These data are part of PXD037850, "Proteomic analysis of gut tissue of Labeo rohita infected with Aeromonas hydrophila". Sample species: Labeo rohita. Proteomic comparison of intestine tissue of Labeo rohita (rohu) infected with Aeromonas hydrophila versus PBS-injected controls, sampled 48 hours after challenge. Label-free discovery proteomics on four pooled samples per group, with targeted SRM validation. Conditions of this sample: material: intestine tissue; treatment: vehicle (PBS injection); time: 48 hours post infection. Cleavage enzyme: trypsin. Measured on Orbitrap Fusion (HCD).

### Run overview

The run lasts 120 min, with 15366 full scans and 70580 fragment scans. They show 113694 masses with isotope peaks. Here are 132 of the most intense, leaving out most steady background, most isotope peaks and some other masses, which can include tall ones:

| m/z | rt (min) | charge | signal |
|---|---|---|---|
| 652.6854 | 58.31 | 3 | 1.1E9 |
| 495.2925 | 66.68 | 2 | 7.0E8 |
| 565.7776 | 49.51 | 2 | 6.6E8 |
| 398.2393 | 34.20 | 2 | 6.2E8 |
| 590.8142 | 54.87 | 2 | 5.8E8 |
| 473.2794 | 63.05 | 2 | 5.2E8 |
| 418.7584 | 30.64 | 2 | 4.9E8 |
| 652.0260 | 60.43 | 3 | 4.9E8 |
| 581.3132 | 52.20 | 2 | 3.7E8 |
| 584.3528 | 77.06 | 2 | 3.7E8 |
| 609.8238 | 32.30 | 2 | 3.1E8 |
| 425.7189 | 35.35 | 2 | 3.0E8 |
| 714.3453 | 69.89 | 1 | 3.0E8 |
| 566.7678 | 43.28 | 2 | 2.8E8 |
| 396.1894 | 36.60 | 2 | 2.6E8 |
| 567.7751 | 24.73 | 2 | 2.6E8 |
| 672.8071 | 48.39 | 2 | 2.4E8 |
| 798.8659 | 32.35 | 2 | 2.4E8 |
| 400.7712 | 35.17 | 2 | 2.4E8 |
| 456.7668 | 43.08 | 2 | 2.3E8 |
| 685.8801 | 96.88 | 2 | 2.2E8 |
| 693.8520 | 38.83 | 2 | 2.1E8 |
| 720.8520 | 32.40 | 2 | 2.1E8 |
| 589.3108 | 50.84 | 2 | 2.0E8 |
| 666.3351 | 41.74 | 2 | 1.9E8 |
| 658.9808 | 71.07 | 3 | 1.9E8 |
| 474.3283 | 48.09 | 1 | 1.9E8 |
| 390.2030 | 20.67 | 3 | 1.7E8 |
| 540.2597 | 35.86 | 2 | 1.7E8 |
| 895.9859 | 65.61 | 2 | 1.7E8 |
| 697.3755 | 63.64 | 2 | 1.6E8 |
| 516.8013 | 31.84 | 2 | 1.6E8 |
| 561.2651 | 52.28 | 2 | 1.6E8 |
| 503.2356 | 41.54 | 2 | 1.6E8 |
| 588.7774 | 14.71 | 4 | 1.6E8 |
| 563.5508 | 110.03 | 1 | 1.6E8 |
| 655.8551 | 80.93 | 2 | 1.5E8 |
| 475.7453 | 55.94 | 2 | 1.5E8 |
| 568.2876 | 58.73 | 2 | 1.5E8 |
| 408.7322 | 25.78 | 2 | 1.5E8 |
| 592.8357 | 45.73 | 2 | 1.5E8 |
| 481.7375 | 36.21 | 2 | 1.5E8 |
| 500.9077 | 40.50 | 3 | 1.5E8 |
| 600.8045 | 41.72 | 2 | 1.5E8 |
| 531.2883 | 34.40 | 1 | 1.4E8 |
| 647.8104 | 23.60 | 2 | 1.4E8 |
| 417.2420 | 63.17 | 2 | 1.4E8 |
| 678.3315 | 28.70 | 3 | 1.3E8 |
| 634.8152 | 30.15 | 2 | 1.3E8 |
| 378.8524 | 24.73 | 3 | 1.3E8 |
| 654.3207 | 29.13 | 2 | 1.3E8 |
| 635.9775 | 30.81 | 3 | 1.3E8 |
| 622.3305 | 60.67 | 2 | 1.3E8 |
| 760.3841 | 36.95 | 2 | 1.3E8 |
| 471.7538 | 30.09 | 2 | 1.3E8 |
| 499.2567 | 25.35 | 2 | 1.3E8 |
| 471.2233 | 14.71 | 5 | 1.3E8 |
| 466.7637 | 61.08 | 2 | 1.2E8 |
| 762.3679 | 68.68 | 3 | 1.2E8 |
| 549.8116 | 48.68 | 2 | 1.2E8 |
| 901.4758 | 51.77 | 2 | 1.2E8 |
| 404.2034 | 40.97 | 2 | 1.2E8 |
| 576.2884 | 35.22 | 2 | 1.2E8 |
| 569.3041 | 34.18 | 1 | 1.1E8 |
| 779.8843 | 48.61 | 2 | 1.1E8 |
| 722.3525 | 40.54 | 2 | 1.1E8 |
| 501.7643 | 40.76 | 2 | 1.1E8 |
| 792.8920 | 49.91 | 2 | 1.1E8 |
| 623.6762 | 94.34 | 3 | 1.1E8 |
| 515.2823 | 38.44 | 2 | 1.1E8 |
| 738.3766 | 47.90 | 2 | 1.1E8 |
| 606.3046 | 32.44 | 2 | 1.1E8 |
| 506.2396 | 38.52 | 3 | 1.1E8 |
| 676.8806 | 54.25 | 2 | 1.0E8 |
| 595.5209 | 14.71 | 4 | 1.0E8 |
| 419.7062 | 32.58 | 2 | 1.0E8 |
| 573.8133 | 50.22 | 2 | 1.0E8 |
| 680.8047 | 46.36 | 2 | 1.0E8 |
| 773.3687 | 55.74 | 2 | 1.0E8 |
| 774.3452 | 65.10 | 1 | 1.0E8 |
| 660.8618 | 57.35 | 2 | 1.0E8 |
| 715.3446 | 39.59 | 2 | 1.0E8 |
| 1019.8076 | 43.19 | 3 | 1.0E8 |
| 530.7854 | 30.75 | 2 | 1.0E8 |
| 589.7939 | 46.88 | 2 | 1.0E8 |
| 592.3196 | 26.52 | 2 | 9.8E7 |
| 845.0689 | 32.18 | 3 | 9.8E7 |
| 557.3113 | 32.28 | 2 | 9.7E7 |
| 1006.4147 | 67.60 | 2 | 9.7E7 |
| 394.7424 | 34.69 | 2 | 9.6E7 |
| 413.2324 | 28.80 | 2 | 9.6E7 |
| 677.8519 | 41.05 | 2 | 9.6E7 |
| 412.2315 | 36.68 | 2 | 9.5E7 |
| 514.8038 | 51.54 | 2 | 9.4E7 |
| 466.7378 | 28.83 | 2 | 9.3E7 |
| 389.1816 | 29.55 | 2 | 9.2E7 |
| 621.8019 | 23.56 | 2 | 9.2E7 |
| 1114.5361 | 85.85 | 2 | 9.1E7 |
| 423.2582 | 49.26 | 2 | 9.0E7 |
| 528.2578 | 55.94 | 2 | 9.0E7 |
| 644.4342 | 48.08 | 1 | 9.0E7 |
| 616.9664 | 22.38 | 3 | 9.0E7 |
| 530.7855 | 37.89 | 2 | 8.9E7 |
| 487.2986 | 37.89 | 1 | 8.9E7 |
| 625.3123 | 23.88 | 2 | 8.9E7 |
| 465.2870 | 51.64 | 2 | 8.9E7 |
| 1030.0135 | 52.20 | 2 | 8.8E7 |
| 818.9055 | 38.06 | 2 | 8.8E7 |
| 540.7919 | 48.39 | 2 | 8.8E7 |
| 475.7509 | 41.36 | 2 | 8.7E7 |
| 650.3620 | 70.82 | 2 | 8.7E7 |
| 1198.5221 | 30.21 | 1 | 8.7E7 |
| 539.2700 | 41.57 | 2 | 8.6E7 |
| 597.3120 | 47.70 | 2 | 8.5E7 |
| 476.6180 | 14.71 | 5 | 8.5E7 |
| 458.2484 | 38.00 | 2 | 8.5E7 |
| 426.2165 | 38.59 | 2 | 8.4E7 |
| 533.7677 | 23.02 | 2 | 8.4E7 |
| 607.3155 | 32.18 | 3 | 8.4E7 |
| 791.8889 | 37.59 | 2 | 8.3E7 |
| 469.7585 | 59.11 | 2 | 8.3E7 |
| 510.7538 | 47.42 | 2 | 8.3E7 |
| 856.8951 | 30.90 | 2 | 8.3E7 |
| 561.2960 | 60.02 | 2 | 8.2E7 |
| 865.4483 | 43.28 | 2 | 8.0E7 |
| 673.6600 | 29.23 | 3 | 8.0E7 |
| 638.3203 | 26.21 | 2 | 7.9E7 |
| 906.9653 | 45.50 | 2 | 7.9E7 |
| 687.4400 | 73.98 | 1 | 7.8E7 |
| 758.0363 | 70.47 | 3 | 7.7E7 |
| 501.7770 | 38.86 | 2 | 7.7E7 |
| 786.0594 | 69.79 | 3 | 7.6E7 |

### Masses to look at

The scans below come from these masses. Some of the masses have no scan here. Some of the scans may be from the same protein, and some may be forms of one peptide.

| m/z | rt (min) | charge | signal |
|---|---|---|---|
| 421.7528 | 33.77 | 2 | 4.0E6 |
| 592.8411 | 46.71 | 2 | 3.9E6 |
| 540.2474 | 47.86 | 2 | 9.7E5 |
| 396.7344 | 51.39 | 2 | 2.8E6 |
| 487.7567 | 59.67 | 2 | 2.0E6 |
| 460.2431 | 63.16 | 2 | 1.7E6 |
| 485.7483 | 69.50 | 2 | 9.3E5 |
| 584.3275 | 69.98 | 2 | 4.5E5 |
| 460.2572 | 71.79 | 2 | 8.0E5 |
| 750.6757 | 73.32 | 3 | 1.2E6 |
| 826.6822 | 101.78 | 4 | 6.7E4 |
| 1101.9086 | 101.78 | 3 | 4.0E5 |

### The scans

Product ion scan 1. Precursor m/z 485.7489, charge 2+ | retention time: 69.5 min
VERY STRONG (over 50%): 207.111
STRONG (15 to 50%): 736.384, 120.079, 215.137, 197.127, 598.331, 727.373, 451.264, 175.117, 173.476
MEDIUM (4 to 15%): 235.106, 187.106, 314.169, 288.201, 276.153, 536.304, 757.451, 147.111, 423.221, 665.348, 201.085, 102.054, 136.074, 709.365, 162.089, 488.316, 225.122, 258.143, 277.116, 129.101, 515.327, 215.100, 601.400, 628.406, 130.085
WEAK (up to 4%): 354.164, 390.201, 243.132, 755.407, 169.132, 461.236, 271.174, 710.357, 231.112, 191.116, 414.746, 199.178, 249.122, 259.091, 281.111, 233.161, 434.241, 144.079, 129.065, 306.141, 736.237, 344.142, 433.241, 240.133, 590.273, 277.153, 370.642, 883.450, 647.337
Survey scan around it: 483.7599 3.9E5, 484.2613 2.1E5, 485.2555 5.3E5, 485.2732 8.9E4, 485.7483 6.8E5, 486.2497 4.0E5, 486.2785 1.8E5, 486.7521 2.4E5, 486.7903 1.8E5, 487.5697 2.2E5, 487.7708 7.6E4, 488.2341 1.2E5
Fragment assignments: y1 +K 147.111; y2 +E 276.153; y3 +F 423.221; y4 +L 536.304; y5 +E 665.348; y6 +A 736.384; y7 +F 883.450; b2 +SF 235.106; b3 +A 306.141; y1-H2O 129.101; y1-NH3 130.085; y2-H2O 258.143; y5-H2O 647.337; a2 207.111; int(AE) 201.085; int(EL-CO) 215.137; int(EL-H2O) 225.122; int(EL) 243.132; int(FE-CO) 249.122; int(FE) 277.116; int(AEL) 314.169; int(ELF) 390.201; int(FAEL) 461.236; immonium E 102.054; immonium F 120.079
Top candidate: SFAELFEK
Confidence: 0.99
Protein: Calcium-binding mitochondrial carrier S-1 (ROHU_027309, A0A498MBM2)

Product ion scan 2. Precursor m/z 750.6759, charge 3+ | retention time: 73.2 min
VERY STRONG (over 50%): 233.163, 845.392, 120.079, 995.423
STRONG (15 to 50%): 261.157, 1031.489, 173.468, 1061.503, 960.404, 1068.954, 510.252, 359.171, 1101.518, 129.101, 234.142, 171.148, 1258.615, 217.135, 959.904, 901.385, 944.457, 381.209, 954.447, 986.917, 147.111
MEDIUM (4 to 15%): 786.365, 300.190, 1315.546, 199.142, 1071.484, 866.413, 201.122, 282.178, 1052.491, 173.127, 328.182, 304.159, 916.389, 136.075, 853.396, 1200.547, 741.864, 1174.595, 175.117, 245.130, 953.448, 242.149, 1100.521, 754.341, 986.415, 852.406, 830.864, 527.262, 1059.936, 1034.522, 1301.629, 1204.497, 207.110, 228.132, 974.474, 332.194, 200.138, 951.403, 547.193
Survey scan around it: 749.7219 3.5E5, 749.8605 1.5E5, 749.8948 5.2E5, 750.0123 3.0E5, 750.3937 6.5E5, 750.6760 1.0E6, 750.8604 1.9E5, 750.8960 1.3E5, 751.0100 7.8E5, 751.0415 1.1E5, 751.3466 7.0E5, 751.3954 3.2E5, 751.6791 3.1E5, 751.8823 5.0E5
Fragment assignments: y1 +K 147.111; y2 +S 234.142; y3 +F 381.209; y4 +E 510.252; y6 +FE 786.365; y7 +D 901.385; y9 +GL 1071.484; y11 +DE 1315.546; y16++ 916.389; y17++ +S 959.904; y18++ +A 995.423; y19++ +F 1068.954; b2 +IF 261.157; b3 +A 332.194; y1-H2O 129.101; y18-H2O++ 986.415; y18-NH3++ 986.917; a2 233.163; immonium F 120.079; y17++ iso1 960.404
Top candidate: IFASGDTDKDEGLDFEEFSK
Confidence: 0.99
Protein: Calcium-binding mitochondrial carrier S-1 (ROHU_027309, A0A498MBM2)

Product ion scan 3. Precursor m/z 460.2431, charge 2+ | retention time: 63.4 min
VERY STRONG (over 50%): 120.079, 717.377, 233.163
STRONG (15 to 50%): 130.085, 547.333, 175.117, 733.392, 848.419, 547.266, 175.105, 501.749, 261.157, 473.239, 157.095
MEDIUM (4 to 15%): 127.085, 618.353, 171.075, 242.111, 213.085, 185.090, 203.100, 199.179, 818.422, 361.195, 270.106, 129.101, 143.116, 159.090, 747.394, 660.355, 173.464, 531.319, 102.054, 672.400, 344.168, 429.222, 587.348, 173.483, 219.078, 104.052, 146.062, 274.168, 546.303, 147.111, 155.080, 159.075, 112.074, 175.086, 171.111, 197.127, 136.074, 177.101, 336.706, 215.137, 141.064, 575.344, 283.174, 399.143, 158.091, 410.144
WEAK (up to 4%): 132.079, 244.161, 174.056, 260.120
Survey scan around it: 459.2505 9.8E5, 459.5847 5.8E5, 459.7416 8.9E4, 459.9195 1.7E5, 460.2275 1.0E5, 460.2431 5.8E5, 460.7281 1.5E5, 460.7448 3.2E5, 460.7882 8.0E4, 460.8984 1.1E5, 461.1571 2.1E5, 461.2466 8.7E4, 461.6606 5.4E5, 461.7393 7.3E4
Fragment assignments: y1 +R 175.117; y2 +W 361.195; y4 +IW 660.355; y5 +G 717.377; y6 +T 818.422; b2 +TT 203.100; b3 +G 260.120; y1-NH3 158.091; y2-NH3 344.168; b2-H2O 185.090; b3-H2O 242.111; a2 175.105; immonium W 159.090
Top candidate: TTGIWWR
Confidence: 0.99
Protein: Calcium-binding mitochondrial carrier S-1 (ROHU_027309, A0A498MBM2)

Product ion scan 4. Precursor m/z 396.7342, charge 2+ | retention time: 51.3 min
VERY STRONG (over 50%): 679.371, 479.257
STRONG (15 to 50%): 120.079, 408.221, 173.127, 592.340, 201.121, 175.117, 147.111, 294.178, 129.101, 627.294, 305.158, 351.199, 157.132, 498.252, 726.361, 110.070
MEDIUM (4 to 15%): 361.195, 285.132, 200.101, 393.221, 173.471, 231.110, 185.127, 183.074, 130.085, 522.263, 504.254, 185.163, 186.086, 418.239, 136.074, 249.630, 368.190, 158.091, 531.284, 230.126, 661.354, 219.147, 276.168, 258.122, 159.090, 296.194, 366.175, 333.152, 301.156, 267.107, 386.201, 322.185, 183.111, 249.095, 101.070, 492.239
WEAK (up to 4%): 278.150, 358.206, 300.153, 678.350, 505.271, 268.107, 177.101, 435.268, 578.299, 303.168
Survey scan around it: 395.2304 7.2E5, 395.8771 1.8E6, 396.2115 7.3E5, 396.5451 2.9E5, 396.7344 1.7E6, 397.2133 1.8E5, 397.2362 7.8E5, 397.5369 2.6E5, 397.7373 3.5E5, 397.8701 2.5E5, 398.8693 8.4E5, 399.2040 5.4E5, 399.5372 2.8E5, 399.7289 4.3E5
Fragment assignments: y1 +K 147.111; y2 +F 294.178; y3 +G 351.199; y4 +G 408.221; y5 +A 479.257; y6 +L 592.340; y7 +S 679.371; b2 +IS 201.121; y1-H2O 129.101; y1-NH3 130.085; y2-H2O 276.168; y7-H2O 661.354; b2-H2O 183.111; b3-H2O 296.194; a2 173.127; int(LA-CO) 157.132; int(LA) 185.127; int(AGG) 186.086; int(AGGF) 333.152; immonium F 120.079
Top candidate: ISLAGGFK
Confidence: 0.99
Protein: Calcium-binding mitochondrial carrier S-1 (ROHU_027309, A0A498MBM2)

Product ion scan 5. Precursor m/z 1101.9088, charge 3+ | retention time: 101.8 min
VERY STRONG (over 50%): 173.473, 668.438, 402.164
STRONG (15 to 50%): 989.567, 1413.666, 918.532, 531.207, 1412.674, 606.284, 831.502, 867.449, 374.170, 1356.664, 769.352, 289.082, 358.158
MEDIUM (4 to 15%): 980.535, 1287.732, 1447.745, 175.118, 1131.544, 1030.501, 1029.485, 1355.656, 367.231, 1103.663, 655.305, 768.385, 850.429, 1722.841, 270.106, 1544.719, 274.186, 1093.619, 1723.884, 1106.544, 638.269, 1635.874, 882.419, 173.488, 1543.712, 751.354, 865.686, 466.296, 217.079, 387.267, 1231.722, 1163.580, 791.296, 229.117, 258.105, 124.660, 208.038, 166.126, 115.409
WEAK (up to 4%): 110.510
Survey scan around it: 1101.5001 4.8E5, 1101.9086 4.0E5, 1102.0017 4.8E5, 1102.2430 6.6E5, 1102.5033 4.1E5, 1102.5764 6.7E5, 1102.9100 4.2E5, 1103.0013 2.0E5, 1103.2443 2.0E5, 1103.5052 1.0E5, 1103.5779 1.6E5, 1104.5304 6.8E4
Fragment assignments: y1 +R 175.118; y2 +V 274.186; y3 +L 387.267; y6 +PLA 668.438; y7 +Y 831.502; y8 +S 918.532; y9 +A 989.567; y12 +GQL 1287.732; y13 +C[+57.0215] 1447.745; y16 +SST 1722.841; b2 +DT 217.079; b4 +AN 402.164; b7 +PGV 655.305; b8 +L 768.385; b9 +V 867.449; b10 +L 980.535; b11 +L 1093.619; b3-H2O 270.106; b7-NH3 638.269; b8-NH3 751.354; b9-NH3 850.429; int(PGVL) 367.231; int(PGVLV) 466.296
Top candidate: DTANPGVLVLLGC[+57.0215]GTISSTC[+57.0215]GQLASYPLALVR
Confidence: 0.99
Protein: Calcium-binding mitochondrial carrier S-1 (ROHU_027309, A0A498MBM2)

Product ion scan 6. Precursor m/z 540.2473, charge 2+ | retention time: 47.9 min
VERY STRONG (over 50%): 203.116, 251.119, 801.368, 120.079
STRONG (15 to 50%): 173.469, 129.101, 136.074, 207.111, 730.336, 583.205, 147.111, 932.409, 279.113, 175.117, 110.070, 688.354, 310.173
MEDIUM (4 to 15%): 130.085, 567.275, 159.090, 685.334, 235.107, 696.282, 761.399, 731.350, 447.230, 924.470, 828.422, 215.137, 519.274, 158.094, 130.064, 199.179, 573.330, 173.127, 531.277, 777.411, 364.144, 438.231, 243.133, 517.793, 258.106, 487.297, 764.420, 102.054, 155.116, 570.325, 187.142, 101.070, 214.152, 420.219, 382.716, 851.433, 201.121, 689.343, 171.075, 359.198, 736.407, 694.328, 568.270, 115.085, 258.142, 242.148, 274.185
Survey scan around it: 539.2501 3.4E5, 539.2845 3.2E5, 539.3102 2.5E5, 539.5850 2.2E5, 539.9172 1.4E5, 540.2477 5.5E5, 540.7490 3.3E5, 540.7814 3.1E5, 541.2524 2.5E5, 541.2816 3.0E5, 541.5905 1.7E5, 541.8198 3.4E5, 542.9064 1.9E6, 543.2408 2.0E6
Fragment assignments: y1 +K 147.111; y2 +Y 310.173; y3 +Q 438.231; y4 +E 567.275; y5 +Y 730.336; y6 +A 801.368; y7 +M 932.409; b2 +FM 279.113; y1-H2O 129.101; y1-NH3 130.085; y3-H2O 420.219; a2 251.119; int(AYE) 364.144; immonium Q 101.070; immonium E 102.054; immonium F 120.079; immonium Y 136.074
Top candidate: FMAYEQYK
Confidence: 0.99
Protein: Calcium-binding mitochondrial carrier S-1 (ROHU_027309, A0A498MBM2)

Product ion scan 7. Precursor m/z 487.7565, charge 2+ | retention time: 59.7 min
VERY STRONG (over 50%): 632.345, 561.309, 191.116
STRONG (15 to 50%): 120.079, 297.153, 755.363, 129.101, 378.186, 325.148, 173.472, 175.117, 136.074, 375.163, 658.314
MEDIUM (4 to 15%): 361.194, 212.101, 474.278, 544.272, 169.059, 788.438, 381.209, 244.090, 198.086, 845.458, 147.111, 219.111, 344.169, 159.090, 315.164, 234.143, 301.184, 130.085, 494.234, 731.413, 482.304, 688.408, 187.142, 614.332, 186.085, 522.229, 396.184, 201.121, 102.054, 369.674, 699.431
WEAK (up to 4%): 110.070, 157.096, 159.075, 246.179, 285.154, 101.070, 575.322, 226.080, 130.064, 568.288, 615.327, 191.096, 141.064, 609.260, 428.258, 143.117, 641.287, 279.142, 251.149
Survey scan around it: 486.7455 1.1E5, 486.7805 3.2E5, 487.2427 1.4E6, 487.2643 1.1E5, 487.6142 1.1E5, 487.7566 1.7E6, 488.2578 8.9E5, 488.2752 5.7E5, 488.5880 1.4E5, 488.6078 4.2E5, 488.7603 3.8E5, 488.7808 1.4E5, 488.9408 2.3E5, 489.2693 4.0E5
Fragment assignments: y1 +R 175.117; y2 +W 361.194; y3 +L 474.278; y4 +S 561.309; y5 +A 632.345; y6 +V 731.413; y7 +G 788.438; y8 +G 845.458; b3 +EGG 244.090; y2-NH3 344.169; y5-H2O 614.332; b2-H2O 169.059; b3-H2O 226.080; b4-H2O 325.148; b5-H2O 396.184; a1 102.054; a2 159.075; int(GGVA) 285.154; int(GVAS) 315.164; immonium W 159.090
Top candidate: EGGVASLWR
Confidence: 0.99
Protein: Calcium-binding mitochondrial carrier S-1 (ROHU_027309, A0A498MBM2)
Probably mixed in: AFPNYFSK (2+, m/z 487.24): y1 147.111; b2 219.111; y2 234.143; y3 381.209; y4 544.272; y5 658.314; y6 755.363

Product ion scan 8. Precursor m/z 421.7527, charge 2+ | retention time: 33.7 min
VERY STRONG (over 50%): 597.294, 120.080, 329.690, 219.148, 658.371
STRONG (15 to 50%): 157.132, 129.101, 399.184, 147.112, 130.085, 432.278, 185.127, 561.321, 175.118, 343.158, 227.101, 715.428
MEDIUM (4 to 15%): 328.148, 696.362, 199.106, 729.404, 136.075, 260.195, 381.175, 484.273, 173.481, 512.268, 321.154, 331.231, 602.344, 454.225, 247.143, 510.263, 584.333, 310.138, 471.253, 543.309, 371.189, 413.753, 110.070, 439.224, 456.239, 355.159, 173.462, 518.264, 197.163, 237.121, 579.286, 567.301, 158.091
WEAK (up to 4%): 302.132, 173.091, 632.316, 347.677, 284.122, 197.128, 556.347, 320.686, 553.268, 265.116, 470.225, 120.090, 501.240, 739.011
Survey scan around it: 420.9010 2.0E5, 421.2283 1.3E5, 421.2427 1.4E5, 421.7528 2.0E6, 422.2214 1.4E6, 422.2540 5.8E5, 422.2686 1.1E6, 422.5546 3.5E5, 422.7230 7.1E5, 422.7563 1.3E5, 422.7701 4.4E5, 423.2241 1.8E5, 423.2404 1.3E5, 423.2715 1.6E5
Fragment assignments: y1 +K 147.112; y2 +I 260.195; y3 +A 331.231; y4 +T 432.278; y5 +E 561.321; y6 +P 658.371; y6++ 329.690; y7 +A 729.404; b2 +IA 185.127; b5 +PET 512.268; y1-H2O 129.101; y1-NH3 130.085; y5-H2O 543.309; y6-H2O++ 320.686; a2 157.132; a5 484.273; int(ETA-H2O) 284.122; int(ETA) 302.132; int(PET-H2O) 310.138; int(PET) 328.148; int(APET) 399.184
Top candidate: IAPETAIK
Confidence: 0.99
Protein: Calcium-binding mitochondrial carrier S-1 (ROHU_027309, A0A498MBM2)

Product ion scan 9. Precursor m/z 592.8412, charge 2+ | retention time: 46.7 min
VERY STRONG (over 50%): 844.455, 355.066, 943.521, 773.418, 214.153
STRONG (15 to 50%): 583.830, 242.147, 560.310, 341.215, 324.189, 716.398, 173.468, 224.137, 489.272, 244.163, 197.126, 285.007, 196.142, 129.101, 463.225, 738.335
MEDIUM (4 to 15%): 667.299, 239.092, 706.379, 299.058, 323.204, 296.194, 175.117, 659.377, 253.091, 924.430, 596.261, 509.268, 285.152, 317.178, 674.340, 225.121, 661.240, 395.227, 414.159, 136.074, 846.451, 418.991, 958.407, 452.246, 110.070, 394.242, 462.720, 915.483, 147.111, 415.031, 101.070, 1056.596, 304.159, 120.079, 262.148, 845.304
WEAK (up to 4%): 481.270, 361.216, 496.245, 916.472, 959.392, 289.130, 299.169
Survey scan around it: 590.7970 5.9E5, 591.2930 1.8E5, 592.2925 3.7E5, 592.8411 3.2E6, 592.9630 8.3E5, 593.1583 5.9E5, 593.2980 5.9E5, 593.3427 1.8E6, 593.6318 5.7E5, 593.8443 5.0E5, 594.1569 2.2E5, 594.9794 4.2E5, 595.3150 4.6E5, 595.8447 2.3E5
Fragment assignments: y1 +R 175.117; y2 +S 262.148; y3 +V 361.216; y5 +GA 489.272; y6 +A 560.310; y7 +V 659.377; y8 +G 716.398; y9 +G 773.418; y10 +A 844.455; y11 +V 943.521; y12 +L 1056.596; b2 +QL 242.147; b3 +V 341.215; b2-H2O 224.137; b2-NH3 225.121; b3-H2O 323.204; b3-NH3 324.189; b4-H2O 394.242; b4-NH3 395.227; b5-NH3 452.246; b6-NH3 509.268; a1 101.070; a2 214.153; precursor-H2O++ 583.830; int(VAGG) 285.152; int(VAGA) 299.169
Top candidate: QLVAGGVAGAVSR
Confidence: 0.99
Protein: Calcium-binding mitochondrial carrier S-1 (ROHU_027309, A0A498MBM2)

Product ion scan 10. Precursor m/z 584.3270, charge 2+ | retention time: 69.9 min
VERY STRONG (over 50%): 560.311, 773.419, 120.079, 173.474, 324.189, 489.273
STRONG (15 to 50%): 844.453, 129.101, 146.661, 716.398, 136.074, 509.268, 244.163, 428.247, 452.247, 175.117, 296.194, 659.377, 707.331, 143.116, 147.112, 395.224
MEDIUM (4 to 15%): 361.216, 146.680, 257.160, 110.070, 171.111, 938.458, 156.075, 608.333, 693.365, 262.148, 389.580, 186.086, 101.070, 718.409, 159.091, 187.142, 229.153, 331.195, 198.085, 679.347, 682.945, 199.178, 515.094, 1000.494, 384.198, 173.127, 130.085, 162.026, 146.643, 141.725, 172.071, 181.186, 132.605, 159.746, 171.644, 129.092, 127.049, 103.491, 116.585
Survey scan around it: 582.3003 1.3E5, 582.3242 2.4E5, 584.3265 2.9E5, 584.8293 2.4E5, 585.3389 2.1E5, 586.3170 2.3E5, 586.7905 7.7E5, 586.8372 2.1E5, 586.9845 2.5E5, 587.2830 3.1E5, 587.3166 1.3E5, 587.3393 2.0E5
Relative to scan 9, the neutral mass is about 17.03 Da lighter. Shared peaks include scan 9's y2, y3, y5, y6, y7, y8, y9 and y10. Moved by the same mass: scan 9's b3 to 324.189.
Fragment assignments: y1 +R 175.117; y2 +S 262.148; y3 +V 361.216; y5 +GA 489.273; y6 +A 560.311; y7 +V 659.377; y8 +G 716.398; y9 +G 773.419; y10 +A 844.453; b3 +[-17.0265]-QLV 324.189; b4 +A 395.224; b5 +G 452.247; b6 +G 509.268; b7 +V 608.333; a3 296.194; int(VA-CO) 143.116; int(VA) 171.111; int(AGG) 186.086; immonium Q 101.070
Top candidate: [-17.0265]-QLVAGGVAGAVSR
Confidence: 0.99
Protein: Calcium-binding mitochondrial carrier S-1 (ROHU_027309, A0A498MBM2)

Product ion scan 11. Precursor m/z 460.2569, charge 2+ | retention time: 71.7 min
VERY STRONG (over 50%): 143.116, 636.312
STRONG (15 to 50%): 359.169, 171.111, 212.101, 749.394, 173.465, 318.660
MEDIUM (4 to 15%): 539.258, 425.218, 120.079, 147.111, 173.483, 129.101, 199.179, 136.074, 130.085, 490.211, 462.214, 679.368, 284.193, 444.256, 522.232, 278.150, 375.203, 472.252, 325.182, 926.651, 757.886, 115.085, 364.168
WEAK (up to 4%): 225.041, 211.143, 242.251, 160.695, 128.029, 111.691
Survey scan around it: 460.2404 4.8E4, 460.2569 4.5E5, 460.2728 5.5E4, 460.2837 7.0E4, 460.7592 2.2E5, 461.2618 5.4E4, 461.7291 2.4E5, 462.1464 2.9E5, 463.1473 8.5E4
Fragment assignments: y1 +K 147.111; y2 +M 278.150; y3 +F 425.218; y4 +N 539.258; y5 +P 636.312; y5++ 318.660; y6 +L 749.394; y6++ 375.203; b2 +GI 171.111; b3 +L 284.193; y1-H2O 129.101; y1-NH3 130.085; y4-NH3 522.232; a2 143.116; int(LP) 211.143; int(PN) 212.101; int(LPN) 325.182; int(PNF) 359.169; int(LPNF) 472.252; immonium F 120.079
Top candidate: GILPNFMK
Confidence: 0.99
Protein: Calcium-binding mitochondrial carrier S-1 (ROHU_027309, A0A498MBM2)

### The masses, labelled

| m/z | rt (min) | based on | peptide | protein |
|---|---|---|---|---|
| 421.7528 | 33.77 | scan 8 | IAPETAIK | Calcium-binding mitochondrial carrier S-1 (A0A498MBM2) |
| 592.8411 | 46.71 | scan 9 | QLVAGGVAGAVSR | Calcium-binding mitochondrial carrier S-1 (A0A498MBM2) |
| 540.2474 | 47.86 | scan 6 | FMAYEQYK | Calcium-binding mitochondrial carrier S-1 (A0A498MBM2) |
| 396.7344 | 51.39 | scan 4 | ISLAGGFK | Calcium-binding mitochondrial carrier S-1 (A0A498MBM2) |
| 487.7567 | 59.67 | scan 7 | EGGVASLWR | Calcium-binding mitochondrial carrier S-1 (A0A498MBM2) |
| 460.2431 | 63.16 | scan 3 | TTGIWWR | Calcium-binding mitochondrial carrier S-1 (A0A498MBM2) |
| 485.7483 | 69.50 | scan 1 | SFAELFEK | Calcium-binding mitochondrial carrier S-1 (A0A498MBM2) |
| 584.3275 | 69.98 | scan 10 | [-17.0265]-QLVAGGVAGAVSR | Calcium-binding mitochondrial carrier S-1 (A0A498MBM2) |
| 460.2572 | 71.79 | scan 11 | GILPNFMK | Calcium-binding mitochondrial carrier S-1 (A0A498MBM2) |
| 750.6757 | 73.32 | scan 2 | IFASGDTDKDEGLDFEEFSK | Calcium-binding mitochondrial carrier S-1 (A0A498MBM2) |
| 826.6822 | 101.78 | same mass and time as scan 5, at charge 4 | DTANPGVLVLLGC[+57.0215]GTISSTC[+57.0215]GQLASYPLALVR | Calcium-binding mitochondrial carrier S-1 (A0A498MBM2) |
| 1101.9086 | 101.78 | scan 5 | DTANPGVLVLLGC[+57.0215]GTISSTC[+57.0215]GQLASYPLALVR | Calcium-binding mitochondrial carrier S-1 (A0A498MBM2) |

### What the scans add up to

- Scans 1, 2, 3, 4, 5, 6, 7, 8, 9, 10 and 11: 10 peptides of Calcium-binding mitochondrial carrier S-1 (ROHU_027309, A0A498MBM2). These scans cover residues 23-30, 63-82, 190-209, 232-239, 244-252, 261-276, 379-410 and 446-453 of its 476 residues.